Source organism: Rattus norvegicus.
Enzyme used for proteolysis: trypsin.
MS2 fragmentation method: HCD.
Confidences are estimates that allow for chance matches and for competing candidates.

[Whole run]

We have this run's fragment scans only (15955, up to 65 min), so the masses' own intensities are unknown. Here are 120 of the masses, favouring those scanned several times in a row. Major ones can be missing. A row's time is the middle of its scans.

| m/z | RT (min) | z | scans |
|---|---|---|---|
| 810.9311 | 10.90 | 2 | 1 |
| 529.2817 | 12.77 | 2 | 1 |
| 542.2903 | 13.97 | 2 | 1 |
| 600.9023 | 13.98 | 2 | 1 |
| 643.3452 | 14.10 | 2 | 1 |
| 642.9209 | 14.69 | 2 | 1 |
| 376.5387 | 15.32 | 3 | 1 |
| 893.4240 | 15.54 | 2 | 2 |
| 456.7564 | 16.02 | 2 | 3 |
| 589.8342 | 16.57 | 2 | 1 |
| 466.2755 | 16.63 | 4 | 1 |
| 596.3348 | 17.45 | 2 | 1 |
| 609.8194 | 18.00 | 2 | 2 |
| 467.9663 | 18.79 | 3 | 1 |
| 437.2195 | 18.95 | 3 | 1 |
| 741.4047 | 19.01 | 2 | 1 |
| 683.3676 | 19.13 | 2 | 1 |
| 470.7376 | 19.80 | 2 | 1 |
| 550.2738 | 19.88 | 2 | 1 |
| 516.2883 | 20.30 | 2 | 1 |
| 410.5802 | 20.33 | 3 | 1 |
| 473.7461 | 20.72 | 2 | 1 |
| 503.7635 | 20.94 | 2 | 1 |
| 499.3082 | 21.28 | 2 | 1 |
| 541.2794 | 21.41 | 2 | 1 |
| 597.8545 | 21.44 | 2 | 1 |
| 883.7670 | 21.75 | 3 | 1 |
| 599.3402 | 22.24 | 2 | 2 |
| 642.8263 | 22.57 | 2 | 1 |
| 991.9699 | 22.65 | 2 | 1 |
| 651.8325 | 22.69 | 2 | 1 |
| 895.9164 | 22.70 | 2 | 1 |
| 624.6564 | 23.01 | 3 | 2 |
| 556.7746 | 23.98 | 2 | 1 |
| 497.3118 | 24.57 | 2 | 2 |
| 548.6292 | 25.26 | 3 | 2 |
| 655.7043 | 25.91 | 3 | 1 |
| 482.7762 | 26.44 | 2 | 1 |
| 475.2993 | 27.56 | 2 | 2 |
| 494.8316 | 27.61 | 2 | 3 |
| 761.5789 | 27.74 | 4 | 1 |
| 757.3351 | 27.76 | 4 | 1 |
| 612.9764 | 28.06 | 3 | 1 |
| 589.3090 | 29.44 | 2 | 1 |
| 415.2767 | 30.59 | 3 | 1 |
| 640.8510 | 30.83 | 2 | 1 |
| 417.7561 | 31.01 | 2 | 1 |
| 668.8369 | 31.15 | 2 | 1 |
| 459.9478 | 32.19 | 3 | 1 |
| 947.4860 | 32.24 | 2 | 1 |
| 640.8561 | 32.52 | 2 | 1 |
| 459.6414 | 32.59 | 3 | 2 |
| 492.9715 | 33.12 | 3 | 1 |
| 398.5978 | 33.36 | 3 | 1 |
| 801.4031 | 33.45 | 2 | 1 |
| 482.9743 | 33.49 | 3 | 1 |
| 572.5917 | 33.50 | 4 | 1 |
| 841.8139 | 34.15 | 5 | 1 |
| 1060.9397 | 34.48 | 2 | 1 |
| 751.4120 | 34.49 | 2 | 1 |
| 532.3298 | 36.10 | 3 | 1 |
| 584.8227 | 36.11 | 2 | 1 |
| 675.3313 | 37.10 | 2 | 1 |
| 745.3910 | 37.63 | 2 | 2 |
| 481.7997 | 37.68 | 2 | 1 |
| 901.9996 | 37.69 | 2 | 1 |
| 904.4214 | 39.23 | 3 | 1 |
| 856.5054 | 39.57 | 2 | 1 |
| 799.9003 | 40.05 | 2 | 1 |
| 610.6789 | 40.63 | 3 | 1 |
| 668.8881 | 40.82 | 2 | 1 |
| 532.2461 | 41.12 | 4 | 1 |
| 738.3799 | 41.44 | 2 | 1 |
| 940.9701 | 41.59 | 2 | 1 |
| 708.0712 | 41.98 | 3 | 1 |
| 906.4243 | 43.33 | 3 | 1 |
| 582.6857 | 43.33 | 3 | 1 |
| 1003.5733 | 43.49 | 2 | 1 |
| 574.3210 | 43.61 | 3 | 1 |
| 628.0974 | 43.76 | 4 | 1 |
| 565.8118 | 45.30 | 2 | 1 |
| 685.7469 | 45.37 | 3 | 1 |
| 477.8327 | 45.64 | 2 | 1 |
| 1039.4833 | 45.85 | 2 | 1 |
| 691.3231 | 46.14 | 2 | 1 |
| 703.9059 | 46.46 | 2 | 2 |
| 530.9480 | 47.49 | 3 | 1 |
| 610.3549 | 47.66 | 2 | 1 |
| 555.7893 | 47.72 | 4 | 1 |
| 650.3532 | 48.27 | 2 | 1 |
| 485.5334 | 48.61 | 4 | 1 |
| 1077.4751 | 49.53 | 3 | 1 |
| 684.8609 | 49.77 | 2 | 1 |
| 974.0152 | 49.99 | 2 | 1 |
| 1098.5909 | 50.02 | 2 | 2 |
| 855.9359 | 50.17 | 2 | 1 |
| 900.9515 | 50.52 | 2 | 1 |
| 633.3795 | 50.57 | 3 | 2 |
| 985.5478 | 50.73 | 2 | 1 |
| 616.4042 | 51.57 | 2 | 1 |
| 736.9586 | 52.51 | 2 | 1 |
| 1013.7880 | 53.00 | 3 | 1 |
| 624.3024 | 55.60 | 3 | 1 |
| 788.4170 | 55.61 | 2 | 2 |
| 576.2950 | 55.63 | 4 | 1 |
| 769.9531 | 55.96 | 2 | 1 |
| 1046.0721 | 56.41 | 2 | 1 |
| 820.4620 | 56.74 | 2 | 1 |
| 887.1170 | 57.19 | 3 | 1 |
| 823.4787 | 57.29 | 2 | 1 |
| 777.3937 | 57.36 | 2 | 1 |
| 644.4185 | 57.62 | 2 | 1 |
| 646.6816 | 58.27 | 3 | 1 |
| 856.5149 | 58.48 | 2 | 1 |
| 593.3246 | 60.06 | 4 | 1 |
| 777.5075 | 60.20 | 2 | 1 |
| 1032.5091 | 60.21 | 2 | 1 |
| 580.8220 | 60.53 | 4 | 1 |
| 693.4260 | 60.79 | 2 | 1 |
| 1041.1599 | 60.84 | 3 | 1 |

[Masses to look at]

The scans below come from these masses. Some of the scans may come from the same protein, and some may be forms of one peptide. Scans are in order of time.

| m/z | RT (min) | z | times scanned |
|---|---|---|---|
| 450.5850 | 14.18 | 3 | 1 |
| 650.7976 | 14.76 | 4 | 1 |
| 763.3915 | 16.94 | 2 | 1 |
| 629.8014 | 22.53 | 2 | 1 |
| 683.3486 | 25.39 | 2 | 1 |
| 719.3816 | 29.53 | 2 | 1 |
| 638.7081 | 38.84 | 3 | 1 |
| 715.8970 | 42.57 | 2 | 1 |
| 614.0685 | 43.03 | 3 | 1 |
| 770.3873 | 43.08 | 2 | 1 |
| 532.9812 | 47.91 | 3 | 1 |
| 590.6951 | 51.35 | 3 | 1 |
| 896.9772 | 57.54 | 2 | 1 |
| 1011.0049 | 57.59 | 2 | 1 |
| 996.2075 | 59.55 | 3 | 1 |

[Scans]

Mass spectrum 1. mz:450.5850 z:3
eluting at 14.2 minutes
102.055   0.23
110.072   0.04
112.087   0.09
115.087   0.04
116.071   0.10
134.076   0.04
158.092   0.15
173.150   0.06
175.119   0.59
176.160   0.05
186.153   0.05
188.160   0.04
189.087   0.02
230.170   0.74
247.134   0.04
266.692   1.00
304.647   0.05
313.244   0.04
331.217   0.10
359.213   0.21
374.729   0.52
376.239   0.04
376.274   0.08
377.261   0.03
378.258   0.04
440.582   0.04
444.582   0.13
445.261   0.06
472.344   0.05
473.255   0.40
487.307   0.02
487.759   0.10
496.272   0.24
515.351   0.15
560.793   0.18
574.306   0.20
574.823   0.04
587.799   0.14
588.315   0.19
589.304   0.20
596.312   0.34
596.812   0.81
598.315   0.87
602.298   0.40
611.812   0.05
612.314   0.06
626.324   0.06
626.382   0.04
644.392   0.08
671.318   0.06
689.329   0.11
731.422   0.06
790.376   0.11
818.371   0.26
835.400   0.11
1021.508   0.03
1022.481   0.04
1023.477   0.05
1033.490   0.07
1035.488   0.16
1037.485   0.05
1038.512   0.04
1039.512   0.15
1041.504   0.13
Peaks accounted for:
  175.12 y1 +R
  266.69 y2²⁺ +K(+229.16)
  331.22 y3²⁺ +E
  374.73 y4²⁺ +S
  496.27 y6²⁺ +NE
  359.21 b1 +(+229.16)-E
  473.26 b2 +N
  602.30 b3 +E
  689.33 b4 +S
  818.37 b5 +E
  588.32 b6²⁺ +K(+229.16)
  158.09 y1-NH3
  515.35 y2-NH3
  644.39 y3-NH3
  731.42 y4-NH3
  487.76 y6-NH3²⁺
  671.32 b4-H2O
  445.26 a2
  574.31 a3
  790.38 a5
  444.58 precursor-H2O³⁺
  487.31 internal EK(+229.16)
  102.06 Imm-E
  112.09 Imm-R-NH3
  230.17 cleaved tag
First choice: (+229.16)-ENESEK(+229.16)R [99%]
Source protein: Eukaryotic translation initiation factor 1A (Eif1a, Q6VV72)

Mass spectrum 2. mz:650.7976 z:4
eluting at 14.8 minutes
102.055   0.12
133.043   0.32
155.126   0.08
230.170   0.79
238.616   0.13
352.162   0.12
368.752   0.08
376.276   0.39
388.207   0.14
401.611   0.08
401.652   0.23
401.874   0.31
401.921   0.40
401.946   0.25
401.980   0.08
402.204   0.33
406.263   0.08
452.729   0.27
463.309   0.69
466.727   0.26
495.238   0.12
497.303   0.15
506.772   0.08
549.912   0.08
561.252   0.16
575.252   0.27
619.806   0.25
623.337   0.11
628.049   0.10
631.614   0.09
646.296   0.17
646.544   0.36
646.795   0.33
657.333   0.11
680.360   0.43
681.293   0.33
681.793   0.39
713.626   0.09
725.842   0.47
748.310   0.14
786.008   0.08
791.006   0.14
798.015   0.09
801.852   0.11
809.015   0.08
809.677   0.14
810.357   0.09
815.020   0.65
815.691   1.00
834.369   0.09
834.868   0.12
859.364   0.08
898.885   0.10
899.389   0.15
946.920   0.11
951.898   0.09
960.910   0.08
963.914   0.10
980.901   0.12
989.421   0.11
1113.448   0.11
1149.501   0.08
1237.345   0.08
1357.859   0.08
Peaks accounted for:
  376.28 y1 +K(+229.16)
  463.31 y2 +S
  623.34 y3 +C(+57.02)
  680.36 y4 +G
  619.81 y9²⁺
  725.84 y11²⁺ +PD
  834.37 y13²⁺ +GC(+57.02)
  898.89 y14²⁺ +E
  402.20 b4²⁺
  466.73 b5²⁺ +E
  495.24 b6²⁺ +G
  1149.50 b7 +C(+57.02)
  575.25 b7²⁺
  681.29 b9²⁺ +PD
  497.30 b2-NH3
  657.33 b3-NH3
  951.90 b14-NH3²⁺
  646.30 precursor-NH3⁴⁺
  102.06 Imm-E
  133.04 Imm-C(cam)
  230.17 cleaved tag
  646.54 precursor-NH3⁴⁺ M+1
  646.80 precursor-NH3⁴⁺ M+2
  681.79 b9²⁺ M+1
  834.87 y13²⁺ M+1
  899.39 y14²⁺ M+1
First choice: (+229.16)-RQC(+57.02)EEGC(+57.02)PDRESGEGC(+57.02)SK(+229.16) with an M+1 precursor [99%]
Source protein: 17S U2 SnRNP complex component HTATSF1 (Htatsf1, A6KSQ2)

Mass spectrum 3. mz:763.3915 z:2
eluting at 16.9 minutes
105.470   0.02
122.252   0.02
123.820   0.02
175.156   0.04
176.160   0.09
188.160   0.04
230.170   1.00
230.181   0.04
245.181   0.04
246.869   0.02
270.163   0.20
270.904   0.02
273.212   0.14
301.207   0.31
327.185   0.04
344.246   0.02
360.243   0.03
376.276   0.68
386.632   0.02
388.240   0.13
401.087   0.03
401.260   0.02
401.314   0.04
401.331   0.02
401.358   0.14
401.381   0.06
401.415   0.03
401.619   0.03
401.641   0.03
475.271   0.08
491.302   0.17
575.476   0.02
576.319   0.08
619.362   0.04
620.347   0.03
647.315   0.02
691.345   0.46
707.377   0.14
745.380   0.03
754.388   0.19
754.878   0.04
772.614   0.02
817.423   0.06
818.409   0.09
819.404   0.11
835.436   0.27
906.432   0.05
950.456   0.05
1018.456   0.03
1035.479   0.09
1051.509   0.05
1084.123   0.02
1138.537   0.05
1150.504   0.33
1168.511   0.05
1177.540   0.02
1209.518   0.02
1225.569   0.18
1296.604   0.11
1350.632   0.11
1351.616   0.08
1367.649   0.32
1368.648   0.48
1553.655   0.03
Peaks accounted for:
  376.28 y1 +K(+229.16)
  491.30 y2 +D
  620.35 y3 +E
  707.38 y4 +S
  835.44 y5 +Q
  950.46 y6 +D
  1051.51 y7 +T
  1138.54 y8 +S
  1225.57 y9 +S
  301.21 b1 +(+229.16)-A
  388.24 b2 +S
  475.27 b3 +S
  576.32 b4 +T
  691.35 b5 +D
  819.40 b6 +Q
  906.43 b7 +S
  1035.48 b8 +E
  1150.50 b9 +D
  817.42 y5-H2O
  818.41 y5-NH3
  1018.46 b8-NH3
  273.21 a1
  360.24 a2
  754.39 precursor-H2O²⁺
  754.88 precursor-NH3²⁺
  230.17 cleaved tag
First choice: (+229.16)-ASSTDQSEDK(+229.16) [99%]
Source protein: Potassium channel tetramerization domain containing 12 (Kctd12, A0A8I5Y7I2)

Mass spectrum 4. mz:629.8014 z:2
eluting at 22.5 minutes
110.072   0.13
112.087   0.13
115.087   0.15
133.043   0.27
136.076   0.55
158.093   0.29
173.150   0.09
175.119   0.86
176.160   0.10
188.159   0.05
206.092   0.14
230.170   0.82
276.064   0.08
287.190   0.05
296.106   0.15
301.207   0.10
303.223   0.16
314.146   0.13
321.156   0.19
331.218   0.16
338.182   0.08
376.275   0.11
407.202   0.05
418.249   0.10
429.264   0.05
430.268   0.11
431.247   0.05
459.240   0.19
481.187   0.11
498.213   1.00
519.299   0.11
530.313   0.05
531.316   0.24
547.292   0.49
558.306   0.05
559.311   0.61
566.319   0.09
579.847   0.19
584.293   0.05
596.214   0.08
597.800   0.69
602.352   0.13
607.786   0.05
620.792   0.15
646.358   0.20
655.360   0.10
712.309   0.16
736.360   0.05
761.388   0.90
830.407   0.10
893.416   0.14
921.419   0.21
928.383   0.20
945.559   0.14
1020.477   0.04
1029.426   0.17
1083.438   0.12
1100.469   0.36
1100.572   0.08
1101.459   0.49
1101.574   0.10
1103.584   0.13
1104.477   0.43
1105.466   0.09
Peaks accounted for:
  175.12 y1 +R
  338.18 y2 +Y
  498.21 y3 +C(+57.02)
  712.31 y5 +VN(+0.98)
  928.38 y7 +SE
  331.22 b1 +(+229.16)-T
  418.25 b2 +S
  547.29 b3 +E
  646.36 b4 +V
  761.39 b5 +N(+0.98)
  921.42 b6 +C(+57.02)
  158.09 y1-NH3
  321.16 y2-NH3
  481.19 y3-NH3
  596.21 y4-NH3
  303.22 a1
  519.30 a3
  620.79 precursor-H2O²⁺
  276.06 internal N(+0.98)C(+57.02)
  112.09 Imm-R-NH3
  133.04 Imm-C(cam)
  136.08 Imm-Y
  230.17 cleaved tag
First choice: (+229.16)-TSEVN(+0.98)C(+57.02)YR [99%]
Source protein: CCHC-type zinc finger nucleic acid binding protein (Cnbp, P62634)

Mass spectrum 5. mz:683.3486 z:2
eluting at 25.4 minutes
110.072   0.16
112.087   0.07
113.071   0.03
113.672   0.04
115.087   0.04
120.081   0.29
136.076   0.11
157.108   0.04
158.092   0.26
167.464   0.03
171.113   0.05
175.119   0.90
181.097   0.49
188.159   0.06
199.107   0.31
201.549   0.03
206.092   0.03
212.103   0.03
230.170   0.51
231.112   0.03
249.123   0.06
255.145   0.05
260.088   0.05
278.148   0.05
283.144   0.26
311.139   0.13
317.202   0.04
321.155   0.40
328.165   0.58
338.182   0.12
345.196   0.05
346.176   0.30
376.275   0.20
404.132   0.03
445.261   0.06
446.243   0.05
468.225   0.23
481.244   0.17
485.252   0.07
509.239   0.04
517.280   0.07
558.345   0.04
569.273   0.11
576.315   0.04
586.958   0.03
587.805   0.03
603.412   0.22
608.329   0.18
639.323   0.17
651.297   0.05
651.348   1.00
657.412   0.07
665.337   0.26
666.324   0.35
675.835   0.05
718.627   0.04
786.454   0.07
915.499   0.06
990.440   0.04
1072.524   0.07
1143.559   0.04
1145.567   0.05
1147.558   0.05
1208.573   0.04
Peaks accounted for:
  175.12 y1 +R
  317.20 b1 +(+229.16)-S
  445.26 b2 +Q
  558.35 b3 +L
  657.41 b4 +V
  786.45 b5 +E
  915.50 b6 +E
  157.11 y1-H2O
  158.09 y1-NH3
  651.35 precursor-CH4SO²⁺
  112.09 Imm-R-NH3
  230.17 cleaved tag
First choice: (+229.16)-SQLVEEM(+15.99)ER [99%]
Source protein: ATPase family, AAA domain containing 2B (Atad2b, A0A096MJU1)

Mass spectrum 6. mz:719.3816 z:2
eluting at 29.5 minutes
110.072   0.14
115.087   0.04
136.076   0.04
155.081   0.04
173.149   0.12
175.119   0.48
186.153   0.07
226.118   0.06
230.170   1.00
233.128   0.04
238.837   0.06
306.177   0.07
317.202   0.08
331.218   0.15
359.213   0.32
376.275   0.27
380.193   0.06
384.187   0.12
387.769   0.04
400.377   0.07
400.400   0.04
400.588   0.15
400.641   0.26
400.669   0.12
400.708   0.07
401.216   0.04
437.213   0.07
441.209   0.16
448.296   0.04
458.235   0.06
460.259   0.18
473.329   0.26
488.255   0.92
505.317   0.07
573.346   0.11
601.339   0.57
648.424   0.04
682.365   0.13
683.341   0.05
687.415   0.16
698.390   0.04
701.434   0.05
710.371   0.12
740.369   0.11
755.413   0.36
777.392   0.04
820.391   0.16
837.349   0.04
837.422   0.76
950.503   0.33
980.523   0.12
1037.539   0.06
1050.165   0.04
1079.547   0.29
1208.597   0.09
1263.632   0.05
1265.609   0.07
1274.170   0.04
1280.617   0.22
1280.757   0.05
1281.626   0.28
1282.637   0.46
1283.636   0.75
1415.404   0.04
Peaks accounted for:
  175.12 y1 +R
  401.22 y3 +PE
  458.24 y4 +G
  683.34 y6 +PQ
  740.37 y7 +G
  837.42 y8 +P
  950.50 y9 +L
  1079.55 y10 +E
  359.21 b1 +(+229.16)-E
  488.26 b2 +E
  601.34 b3 +L
  698.39 b4 +P
  755.41 b5 +G
  980.52 b7 +PQ
  1037.54 b8 +G
  1263.63 b10 +PE
  384.19 y3-NH3
  441.21 y4-NH3
  820.39 y8-NH3
  331.22 a1
  460.26 a2
  573.35 a3
  710.37 precursor-H2O²⁺
  155.08 internal PG
  226.12 internal PQ
  380.19 internal PGPQ
  437.21 internal PGPQG
  230.17 cleaved tag
First choice: (+229.16)-EELPGPQGPER [99%]
Source protein: NudC domain containing 3 (Nudcd3, A0A8I6A4I4)

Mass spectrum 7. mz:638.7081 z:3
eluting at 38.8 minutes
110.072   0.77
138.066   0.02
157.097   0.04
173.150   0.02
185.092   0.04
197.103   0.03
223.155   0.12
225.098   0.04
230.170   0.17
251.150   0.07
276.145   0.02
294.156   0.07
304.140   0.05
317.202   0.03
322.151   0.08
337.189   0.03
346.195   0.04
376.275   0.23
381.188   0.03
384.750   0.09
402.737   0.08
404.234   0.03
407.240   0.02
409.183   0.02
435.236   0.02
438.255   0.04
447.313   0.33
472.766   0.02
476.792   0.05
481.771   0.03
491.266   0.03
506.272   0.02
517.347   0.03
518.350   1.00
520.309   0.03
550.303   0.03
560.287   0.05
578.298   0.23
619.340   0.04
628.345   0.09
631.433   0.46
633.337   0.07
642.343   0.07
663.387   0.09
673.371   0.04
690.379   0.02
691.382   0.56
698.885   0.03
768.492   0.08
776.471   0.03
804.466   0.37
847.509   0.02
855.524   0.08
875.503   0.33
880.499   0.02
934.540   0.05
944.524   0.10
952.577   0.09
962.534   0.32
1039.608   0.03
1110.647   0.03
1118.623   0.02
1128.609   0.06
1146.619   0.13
Peaks accounted for:
  376.28 y1 +K(+229.16)
  447.31 y2 +A
  518.35 y3 +A
  631.43 y4 +I
  768.49 y5 +H
  384.75 y5²⁺
  855.52 y6 +S
  952.58 y7 +P
  476.79 y7²⁺
  1039.61 y8 +S
  520.31 y8²⁺
  1110.65 y9 +A
  317.20 b1 +(+229.16)-S
  404.23 b2 +S
  491.27 b3 +S
  578.30 b4 +S
  691.38 b5 +L
  804.47 b6 +L
  875.50 b7 +A
  962.53 b8 +S
  1146.62 b10 +PS
  642.34 b11²⁺ +H
  698.89 b12²⁺ +I
  560.29 b4-H2O
  673.37 b5-H2O
  944.52 b8-H2O
  1128.61 b10-H2O
  633.34 b11-H2O²⁺
  550.30 a4
  663.39 a5
  776.47 a6
  847.51 a7
  934.54 a8
  1118.62 a10
  157.10 internal SP-CO
  185.09 internal SP
  197.10 internal SH-CO
  223.16 internal HI-CO
  225.10 internal SH
  251.15 internal HI
  304.14 internal PSH-H2O
  322.15 internal PSH
  409.18 internal SPSH
  435.24 internal PSHI
  506.27 internal PSHIA
  110.07 Imm-H
  230.17 cleaved tag
First choice: (+229.16)-SSSSLLASPSHIAAK(+229.16) [99%]
Source protein: Extended synaptotagmin 2 (Esyt2, A0ABK0L8J3)

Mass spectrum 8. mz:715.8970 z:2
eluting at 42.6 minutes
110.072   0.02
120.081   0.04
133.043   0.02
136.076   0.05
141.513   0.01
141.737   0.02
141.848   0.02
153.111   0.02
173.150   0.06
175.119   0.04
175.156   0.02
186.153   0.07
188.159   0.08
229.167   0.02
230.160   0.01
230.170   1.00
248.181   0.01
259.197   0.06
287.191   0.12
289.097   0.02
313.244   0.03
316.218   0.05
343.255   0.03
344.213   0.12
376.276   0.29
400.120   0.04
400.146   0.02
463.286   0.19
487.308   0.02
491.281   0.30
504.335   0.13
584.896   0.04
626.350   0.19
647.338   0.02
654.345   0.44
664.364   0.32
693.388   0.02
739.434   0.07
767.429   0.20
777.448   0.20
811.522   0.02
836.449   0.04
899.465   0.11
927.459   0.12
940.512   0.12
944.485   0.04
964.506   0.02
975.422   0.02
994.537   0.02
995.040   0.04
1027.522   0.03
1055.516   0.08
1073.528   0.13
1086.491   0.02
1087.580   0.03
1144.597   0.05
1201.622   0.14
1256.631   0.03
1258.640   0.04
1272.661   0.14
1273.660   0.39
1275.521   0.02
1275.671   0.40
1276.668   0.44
Peaks accounted for:
  376.28 y1 +K(+229.16)
  504.34 y2 +Q
  664.36 y3 +C(+57.02)
  777.45 y4 +L
  940.51 y5 +Y
  1087.58 y6 +F
  1144.60 y7 +G
  287.19 b1 +(+229.16)-G
  344.21 b2 +G
  491.28 b3 +F
  654.35 b4 +Y
  767.43 b5 +L
  927.46 b6 +C(+57.02)
  1055.52 b7 +Q
  487.31 y2-NH3
  647.34 y3-NH3
  259.20 a1
  316.22 a2
  463.29 a3
  626.35 a4
  739.43 a5
  899.47 a6
  1027.52 a7
  289.10 internal C(+57.02)Q
  120.08 Imm-F
  133.04 Imm-C(cam)
  136.08 Imm-Y
  230.17 cleaved tag
First choice: (+229.16)-GGFYLC(+57.02)QK(+229.16) [99%]
Source protein: CD19 molecule (Cd19, F1LNH2)

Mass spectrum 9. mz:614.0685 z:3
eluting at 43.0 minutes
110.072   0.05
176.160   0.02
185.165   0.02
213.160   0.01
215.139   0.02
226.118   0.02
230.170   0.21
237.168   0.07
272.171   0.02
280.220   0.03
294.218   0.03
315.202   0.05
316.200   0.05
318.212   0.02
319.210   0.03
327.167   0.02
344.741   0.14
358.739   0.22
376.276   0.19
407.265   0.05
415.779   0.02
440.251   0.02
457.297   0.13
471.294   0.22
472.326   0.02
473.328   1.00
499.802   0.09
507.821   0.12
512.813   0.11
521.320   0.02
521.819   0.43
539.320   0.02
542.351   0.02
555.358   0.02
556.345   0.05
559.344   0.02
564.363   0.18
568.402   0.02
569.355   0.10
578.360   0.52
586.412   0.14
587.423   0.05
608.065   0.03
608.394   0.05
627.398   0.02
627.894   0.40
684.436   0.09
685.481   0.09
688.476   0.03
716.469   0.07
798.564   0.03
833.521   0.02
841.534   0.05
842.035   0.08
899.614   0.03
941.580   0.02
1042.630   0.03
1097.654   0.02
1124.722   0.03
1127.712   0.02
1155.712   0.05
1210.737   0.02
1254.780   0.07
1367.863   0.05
Peaks accounted for:
  376.28 y1 +K(+229.16)
  473.33 y2 +P
  237.17 y2²⁺
  586.41 y3 +I
  685.48 y4 +V
  798.56 y5 +L
  899.61 y6 +T
  1124.72 y8 +PQ
  587.42 b1 +(+229.16)-K(+229.16)
  294.22 b1²⁺
  716.47 b2 +E
  358.74 b2²⁺
  407.27 b3²⁺ +P
  941.58 b4 +Q
  471.29 b4²⁺
  1042.63 b5 +T
  521.82 b5²⁺
  1155.71 b6 +L
  578.36 b6²⁺
  1254.78 b7 +V
  627.89 b7²⁺
  1367.86 b8 +I
  684.44 b8²⁺
  568.40 y3-H2O
  512.81 b5-H2O²⁺
  569.36 b6-H2O²⁺
  688.48 a2
  1127.71 a6
  608.07 precursor-H2O³⁺
  608.39 precursor-NH3³⁺
  185.17 internal LV-CO
  213.16 internal LV
  215.14 internal TL
  226.12 internal PQ
  327.17 internal PQT
  440.25 internal PQTL
  539.32 internal PQTLV
  230.17 cleaved tag
First choice: (+229.16)-K(+229.16)EPQTLVIPK(+229.16) [99%]
Source protein: Prkr interacting protein 1 (IL11 inducible) (Prkrip1, A0A8I5ZUA4)

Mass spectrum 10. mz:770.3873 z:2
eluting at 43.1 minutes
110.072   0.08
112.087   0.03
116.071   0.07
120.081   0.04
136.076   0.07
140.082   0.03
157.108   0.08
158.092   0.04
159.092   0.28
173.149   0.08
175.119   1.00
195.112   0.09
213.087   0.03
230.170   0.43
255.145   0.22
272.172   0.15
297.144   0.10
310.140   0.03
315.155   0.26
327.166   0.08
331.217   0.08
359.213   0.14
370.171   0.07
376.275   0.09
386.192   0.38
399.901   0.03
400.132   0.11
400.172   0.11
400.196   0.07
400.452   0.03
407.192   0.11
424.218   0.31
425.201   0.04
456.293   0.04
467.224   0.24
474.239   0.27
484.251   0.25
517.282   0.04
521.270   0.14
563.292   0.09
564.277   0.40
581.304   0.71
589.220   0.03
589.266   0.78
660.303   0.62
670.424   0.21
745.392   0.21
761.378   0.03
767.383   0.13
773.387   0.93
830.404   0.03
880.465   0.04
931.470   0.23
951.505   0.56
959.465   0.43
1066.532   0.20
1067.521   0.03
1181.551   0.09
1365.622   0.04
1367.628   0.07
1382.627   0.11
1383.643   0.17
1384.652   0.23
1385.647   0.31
Peaks accounted for:
  175.12 y1 +R
  484.25 y4 +PPD
  581.30 y5 +P
  767.38 y6 +W
  880.47 y7 +L
  951.51 y8 +A
  1066.53 y9 +D
  1181.55 y10 +D
  359.21 b1 +(+229.16)-E
  474.24 b2 +D
  589.27 b3 +D
  660.30 b4 +A
  773.39 b5 +L
  959.47 b6 +W
  157.11 y1-H2O
  158.09 y1-NH3
  370.17 y3-NH3
  467.22 y4-NH3
  563.29 y5-H2O
  564.28 y5-NH3
  331.22 a1
  745.39 a5
  931.47 a6
  761.38 precursor-H2O²⁺
  195.11 internal PP
  213.09 internal PD
  310.14 internal PPD
  407.19 internal PPPD
  112.09 Imm-R-NH3
  159.09 Imm-W
  230.17 cleaved tag
First choice: (+229.16)-EDDALWPPPDR [99%]
Source protein: Protein mago nashi homolog (Magoh, Q27W02)

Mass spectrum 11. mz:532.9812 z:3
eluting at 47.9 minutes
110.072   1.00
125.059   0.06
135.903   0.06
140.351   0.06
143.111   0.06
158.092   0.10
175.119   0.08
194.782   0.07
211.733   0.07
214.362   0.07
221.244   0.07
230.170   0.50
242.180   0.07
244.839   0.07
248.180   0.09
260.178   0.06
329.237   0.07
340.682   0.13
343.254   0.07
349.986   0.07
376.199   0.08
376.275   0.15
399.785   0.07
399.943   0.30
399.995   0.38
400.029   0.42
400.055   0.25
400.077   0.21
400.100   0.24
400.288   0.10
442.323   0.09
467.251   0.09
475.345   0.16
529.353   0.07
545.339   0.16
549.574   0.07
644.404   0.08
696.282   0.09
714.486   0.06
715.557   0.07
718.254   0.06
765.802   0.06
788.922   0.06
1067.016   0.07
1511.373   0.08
Peaks accounted for: -
First choice: none found

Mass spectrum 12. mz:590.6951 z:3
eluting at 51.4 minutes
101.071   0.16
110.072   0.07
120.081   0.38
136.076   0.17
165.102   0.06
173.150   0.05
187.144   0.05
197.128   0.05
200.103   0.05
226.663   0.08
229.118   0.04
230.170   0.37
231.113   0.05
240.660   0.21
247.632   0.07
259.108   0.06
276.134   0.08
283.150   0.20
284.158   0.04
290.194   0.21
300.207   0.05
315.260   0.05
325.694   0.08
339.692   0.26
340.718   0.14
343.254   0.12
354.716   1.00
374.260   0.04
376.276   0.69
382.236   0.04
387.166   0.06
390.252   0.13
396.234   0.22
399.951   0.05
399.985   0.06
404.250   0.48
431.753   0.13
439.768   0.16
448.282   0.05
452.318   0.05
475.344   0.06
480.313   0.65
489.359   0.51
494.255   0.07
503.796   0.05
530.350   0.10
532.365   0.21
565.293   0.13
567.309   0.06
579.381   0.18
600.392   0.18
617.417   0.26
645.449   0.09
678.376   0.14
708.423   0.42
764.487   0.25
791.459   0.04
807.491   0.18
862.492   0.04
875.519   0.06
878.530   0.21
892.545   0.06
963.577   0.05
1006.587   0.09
Peaks accounted for:
  376.28 y1 +K(+229.16)
  489.36 y2 +L
  617.42 y3 +Q
  764.49 y4 +F
  892.55 y5 +Q
  963.58 y6 +A
  343.25 b1 +(+229.16)-L
  480.31 b2 +H
  240.66 b2²⁺
  579.38 b3 +V
  290.19 b3²⁺
  708.42 b4 +E
  354.72 b4²⁺
  807.49 b5 +V
  404.25 b5²⁺
  878.53 b6 +A
  439.77 b6²⁺
  1006.59 b7 +Q
  503.80 b7²⁺
  600.39 y3-NH3
  875.52 y5-NH3
  315.26 a1
  452.32 a2
  200.10 internal AQ
  229.12 internal VE
  276.13 internal QF
  101.07 Imm-Q
  110.07 Imm-H
  120.08 Imm-F
  230.17 cleaved tag
First choice: (+229.16)-LHVEVAQFQLK(+229.16) [99%]
Source protein: 17S U2 SnRNP complex component HTATSF1 (Htatsf1, A6KSQ2)

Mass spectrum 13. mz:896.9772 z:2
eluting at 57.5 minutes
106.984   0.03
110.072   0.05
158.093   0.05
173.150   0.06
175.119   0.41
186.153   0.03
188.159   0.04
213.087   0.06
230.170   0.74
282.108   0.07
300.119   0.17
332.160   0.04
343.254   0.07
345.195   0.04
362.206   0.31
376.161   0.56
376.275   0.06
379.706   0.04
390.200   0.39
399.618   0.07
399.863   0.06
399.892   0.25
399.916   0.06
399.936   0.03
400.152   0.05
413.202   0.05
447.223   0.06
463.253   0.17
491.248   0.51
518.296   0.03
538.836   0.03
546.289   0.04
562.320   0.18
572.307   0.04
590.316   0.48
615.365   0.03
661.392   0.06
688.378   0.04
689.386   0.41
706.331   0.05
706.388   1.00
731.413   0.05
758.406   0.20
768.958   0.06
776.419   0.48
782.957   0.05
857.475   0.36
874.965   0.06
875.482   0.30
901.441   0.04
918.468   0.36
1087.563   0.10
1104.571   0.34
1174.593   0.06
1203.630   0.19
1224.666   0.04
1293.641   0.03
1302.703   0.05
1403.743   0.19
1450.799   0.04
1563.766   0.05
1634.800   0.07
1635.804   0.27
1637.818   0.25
Peaks accounted for:
  175.12 y1 +R
  706.39 y5
  918.47 y7 +PD
  1104.57 y9 +SV
  1203.63 y10 +V
  1302.70 y11 +V
  1403.74 y12 +T
  390.20 b1 +(+229.16)-C(+57.02)
  491.25 b2 +T
  590.32 b3 +V
  689.39 b4 +V
  776.42 b5 +S
  875.48 b6 +V
  1087.56 b8 +PD
  1174.59 b9 +S
  158.09 y1-NH3
  376.16 y2-NH3
  688.38 y5-H2O
  901.44 y7-NH3
  572.31 b3-H2O
  758.41 b5-H2O
  857.48 b6-H2O
  362.21 a1
  463.25 a2
  562.32 a3
  661.39 a4
  213.09 internal PD
  282.11 internal PDS-H2O
  300.12 internal PDS
  332.16 internal LW(+31.99)
  413.20 internal PDSL
  230.17 cleaved tag
First choice: (+229.16)-C(+57.02)TVVSVPDSLLW(+31.99)R [90%]
Source protein: Potassium channel tetramerization domain containing 12 (Kctd12, A0A8I5Y7I2)

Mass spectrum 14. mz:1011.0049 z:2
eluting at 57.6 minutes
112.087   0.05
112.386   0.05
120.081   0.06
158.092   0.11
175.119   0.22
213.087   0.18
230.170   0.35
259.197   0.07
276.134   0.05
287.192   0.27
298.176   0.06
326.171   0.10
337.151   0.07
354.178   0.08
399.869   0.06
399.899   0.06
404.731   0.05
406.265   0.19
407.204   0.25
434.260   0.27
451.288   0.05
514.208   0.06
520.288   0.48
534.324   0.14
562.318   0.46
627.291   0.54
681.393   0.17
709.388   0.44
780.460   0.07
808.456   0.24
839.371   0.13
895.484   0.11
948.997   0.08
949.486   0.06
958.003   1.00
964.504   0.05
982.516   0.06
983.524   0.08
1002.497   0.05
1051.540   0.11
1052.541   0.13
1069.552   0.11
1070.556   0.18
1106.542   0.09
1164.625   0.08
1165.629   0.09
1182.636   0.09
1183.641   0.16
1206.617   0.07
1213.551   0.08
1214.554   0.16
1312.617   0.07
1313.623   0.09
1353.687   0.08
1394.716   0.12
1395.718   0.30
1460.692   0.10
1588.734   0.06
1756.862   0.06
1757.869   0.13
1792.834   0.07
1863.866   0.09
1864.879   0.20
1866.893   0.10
Peaks accounted for: -
First choice: none found

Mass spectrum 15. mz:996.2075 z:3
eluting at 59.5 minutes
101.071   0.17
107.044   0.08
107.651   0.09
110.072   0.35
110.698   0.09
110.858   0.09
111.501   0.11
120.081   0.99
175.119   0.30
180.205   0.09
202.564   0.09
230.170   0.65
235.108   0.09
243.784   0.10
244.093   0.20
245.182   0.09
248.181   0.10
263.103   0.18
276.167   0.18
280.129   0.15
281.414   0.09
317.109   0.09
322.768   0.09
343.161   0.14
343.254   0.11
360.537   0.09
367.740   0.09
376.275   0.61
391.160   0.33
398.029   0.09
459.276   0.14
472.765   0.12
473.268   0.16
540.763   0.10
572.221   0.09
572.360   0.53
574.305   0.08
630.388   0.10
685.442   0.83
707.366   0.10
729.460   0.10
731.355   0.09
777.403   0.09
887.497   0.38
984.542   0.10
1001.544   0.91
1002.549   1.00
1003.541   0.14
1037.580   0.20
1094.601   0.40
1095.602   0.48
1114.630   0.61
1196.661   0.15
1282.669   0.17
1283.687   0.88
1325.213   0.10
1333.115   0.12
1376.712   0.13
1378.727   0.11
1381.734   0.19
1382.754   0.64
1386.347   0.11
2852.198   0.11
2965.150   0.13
Peaks accounted for:
  175.12 y1 +R
  276.17 y2 +T
  630.39 y5 +QLL
  729.46 y6 +V
  1037.58 y10
  1094.60 y11 +G
  1282.67 y13 +ST
  1381.73 y14 +V
  459.28 b2 +(+229.16)-TQ
  572.36 b3 +L
  685.44 b4 +I
  887.50 b6 +SD
  1001.54 b8 +GG
  1114.63 b9 +I
  1376.71 b11 +FD
  235.11 internal FD-CO
  244.09 internal DQ
  263.10 internal FD
  317.11 internal SDGG
  343.16 internal DQV
  391.16 internal FDQ
  101.07 Imm-Q
  110.07 Imm-H
  120.08 Imm-F
  230.17 cleaved tag
  1002.55 b8 M+1
  1095.60 y11 M+1
First choice: (+229.16)-TQLISDGGIFDQVVSTGGGGHVQLLTR with an M+2 precursor [99%]
Source protein: Polyunsaturated fatty acid lipoxygenase ALOX12 (Alox12, F1LQ70)

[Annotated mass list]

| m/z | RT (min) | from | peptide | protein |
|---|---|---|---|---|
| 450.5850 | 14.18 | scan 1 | (+229.16)-ENESEK(+229.16)R | Eif1a |
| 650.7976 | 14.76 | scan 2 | (+229.16)-RQC(+57.02)EEGC(+57.02)PDRESGEGC(+57.02)SK(+229.16) with an M+1 precursor | Htatsf1 |
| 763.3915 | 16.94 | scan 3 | (+229.16)-ASSTDQSEDK(+229.16) | Kctd12 |
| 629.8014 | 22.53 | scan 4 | (+229.16)-TSEVN(+0.98)C(+57.02)YR | Cnbp |
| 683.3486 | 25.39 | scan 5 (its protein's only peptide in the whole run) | (+229.16)-SQLVEEM(+15.99)ER | Atad2b (rests on one peptide) |
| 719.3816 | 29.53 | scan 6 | (+229.16)-EELPGPQGPER | Nudcd3 |
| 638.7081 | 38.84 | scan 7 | (+229.16)-SSSSLLASPSHIAAK(+229.16) | Esyt2 |
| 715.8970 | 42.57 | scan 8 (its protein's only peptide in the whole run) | (+229.16)-GGFYLC(+57.02)QK(+229.16) | Cd19 (rests on one peptide) |
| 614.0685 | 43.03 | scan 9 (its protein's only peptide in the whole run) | (+229.16)-K(+229.16)EPQTLVIPK(+229.16) | Prkrip1 (rests on one peptide) |
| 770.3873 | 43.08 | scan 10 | (+229.16)-EDDALWPPPDR | Magoh |
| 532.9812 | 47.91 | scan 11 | unassigned | - |
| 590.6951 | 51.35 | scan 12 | (+229.16)-LHVEVAQFQLK(+229.16) | Htatsf1 |
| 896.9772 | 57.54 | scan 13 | (+229.16)-C(+57.02)TVVSVPDSLLW(+31.99)R | Kctd12 |
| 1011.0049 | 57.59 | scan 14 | unassigned | - |
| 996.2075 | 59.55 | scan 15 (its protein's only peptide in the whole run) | (+229.16)-TQLISDGGIFDQVVSTGGGGHVQLLTR with an M+2 precursor | Alox12 (rests on one peptide) |

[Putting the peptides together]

- Scans 2 and 12: 2 peptides of 17S U2 SnRNP complex component HTATSF1 (Htatsf1, A6KSQ2). These scans cover residues 211-221 and 471-488 of its 776 residues.
- Scans 3 and 13: 2 peptides of Potassium channel tetramerization domain containing 12 (Kctd12, A0A8I5Y7I2). These scans cover residues 50-62 and 305-314 of its 327 residues.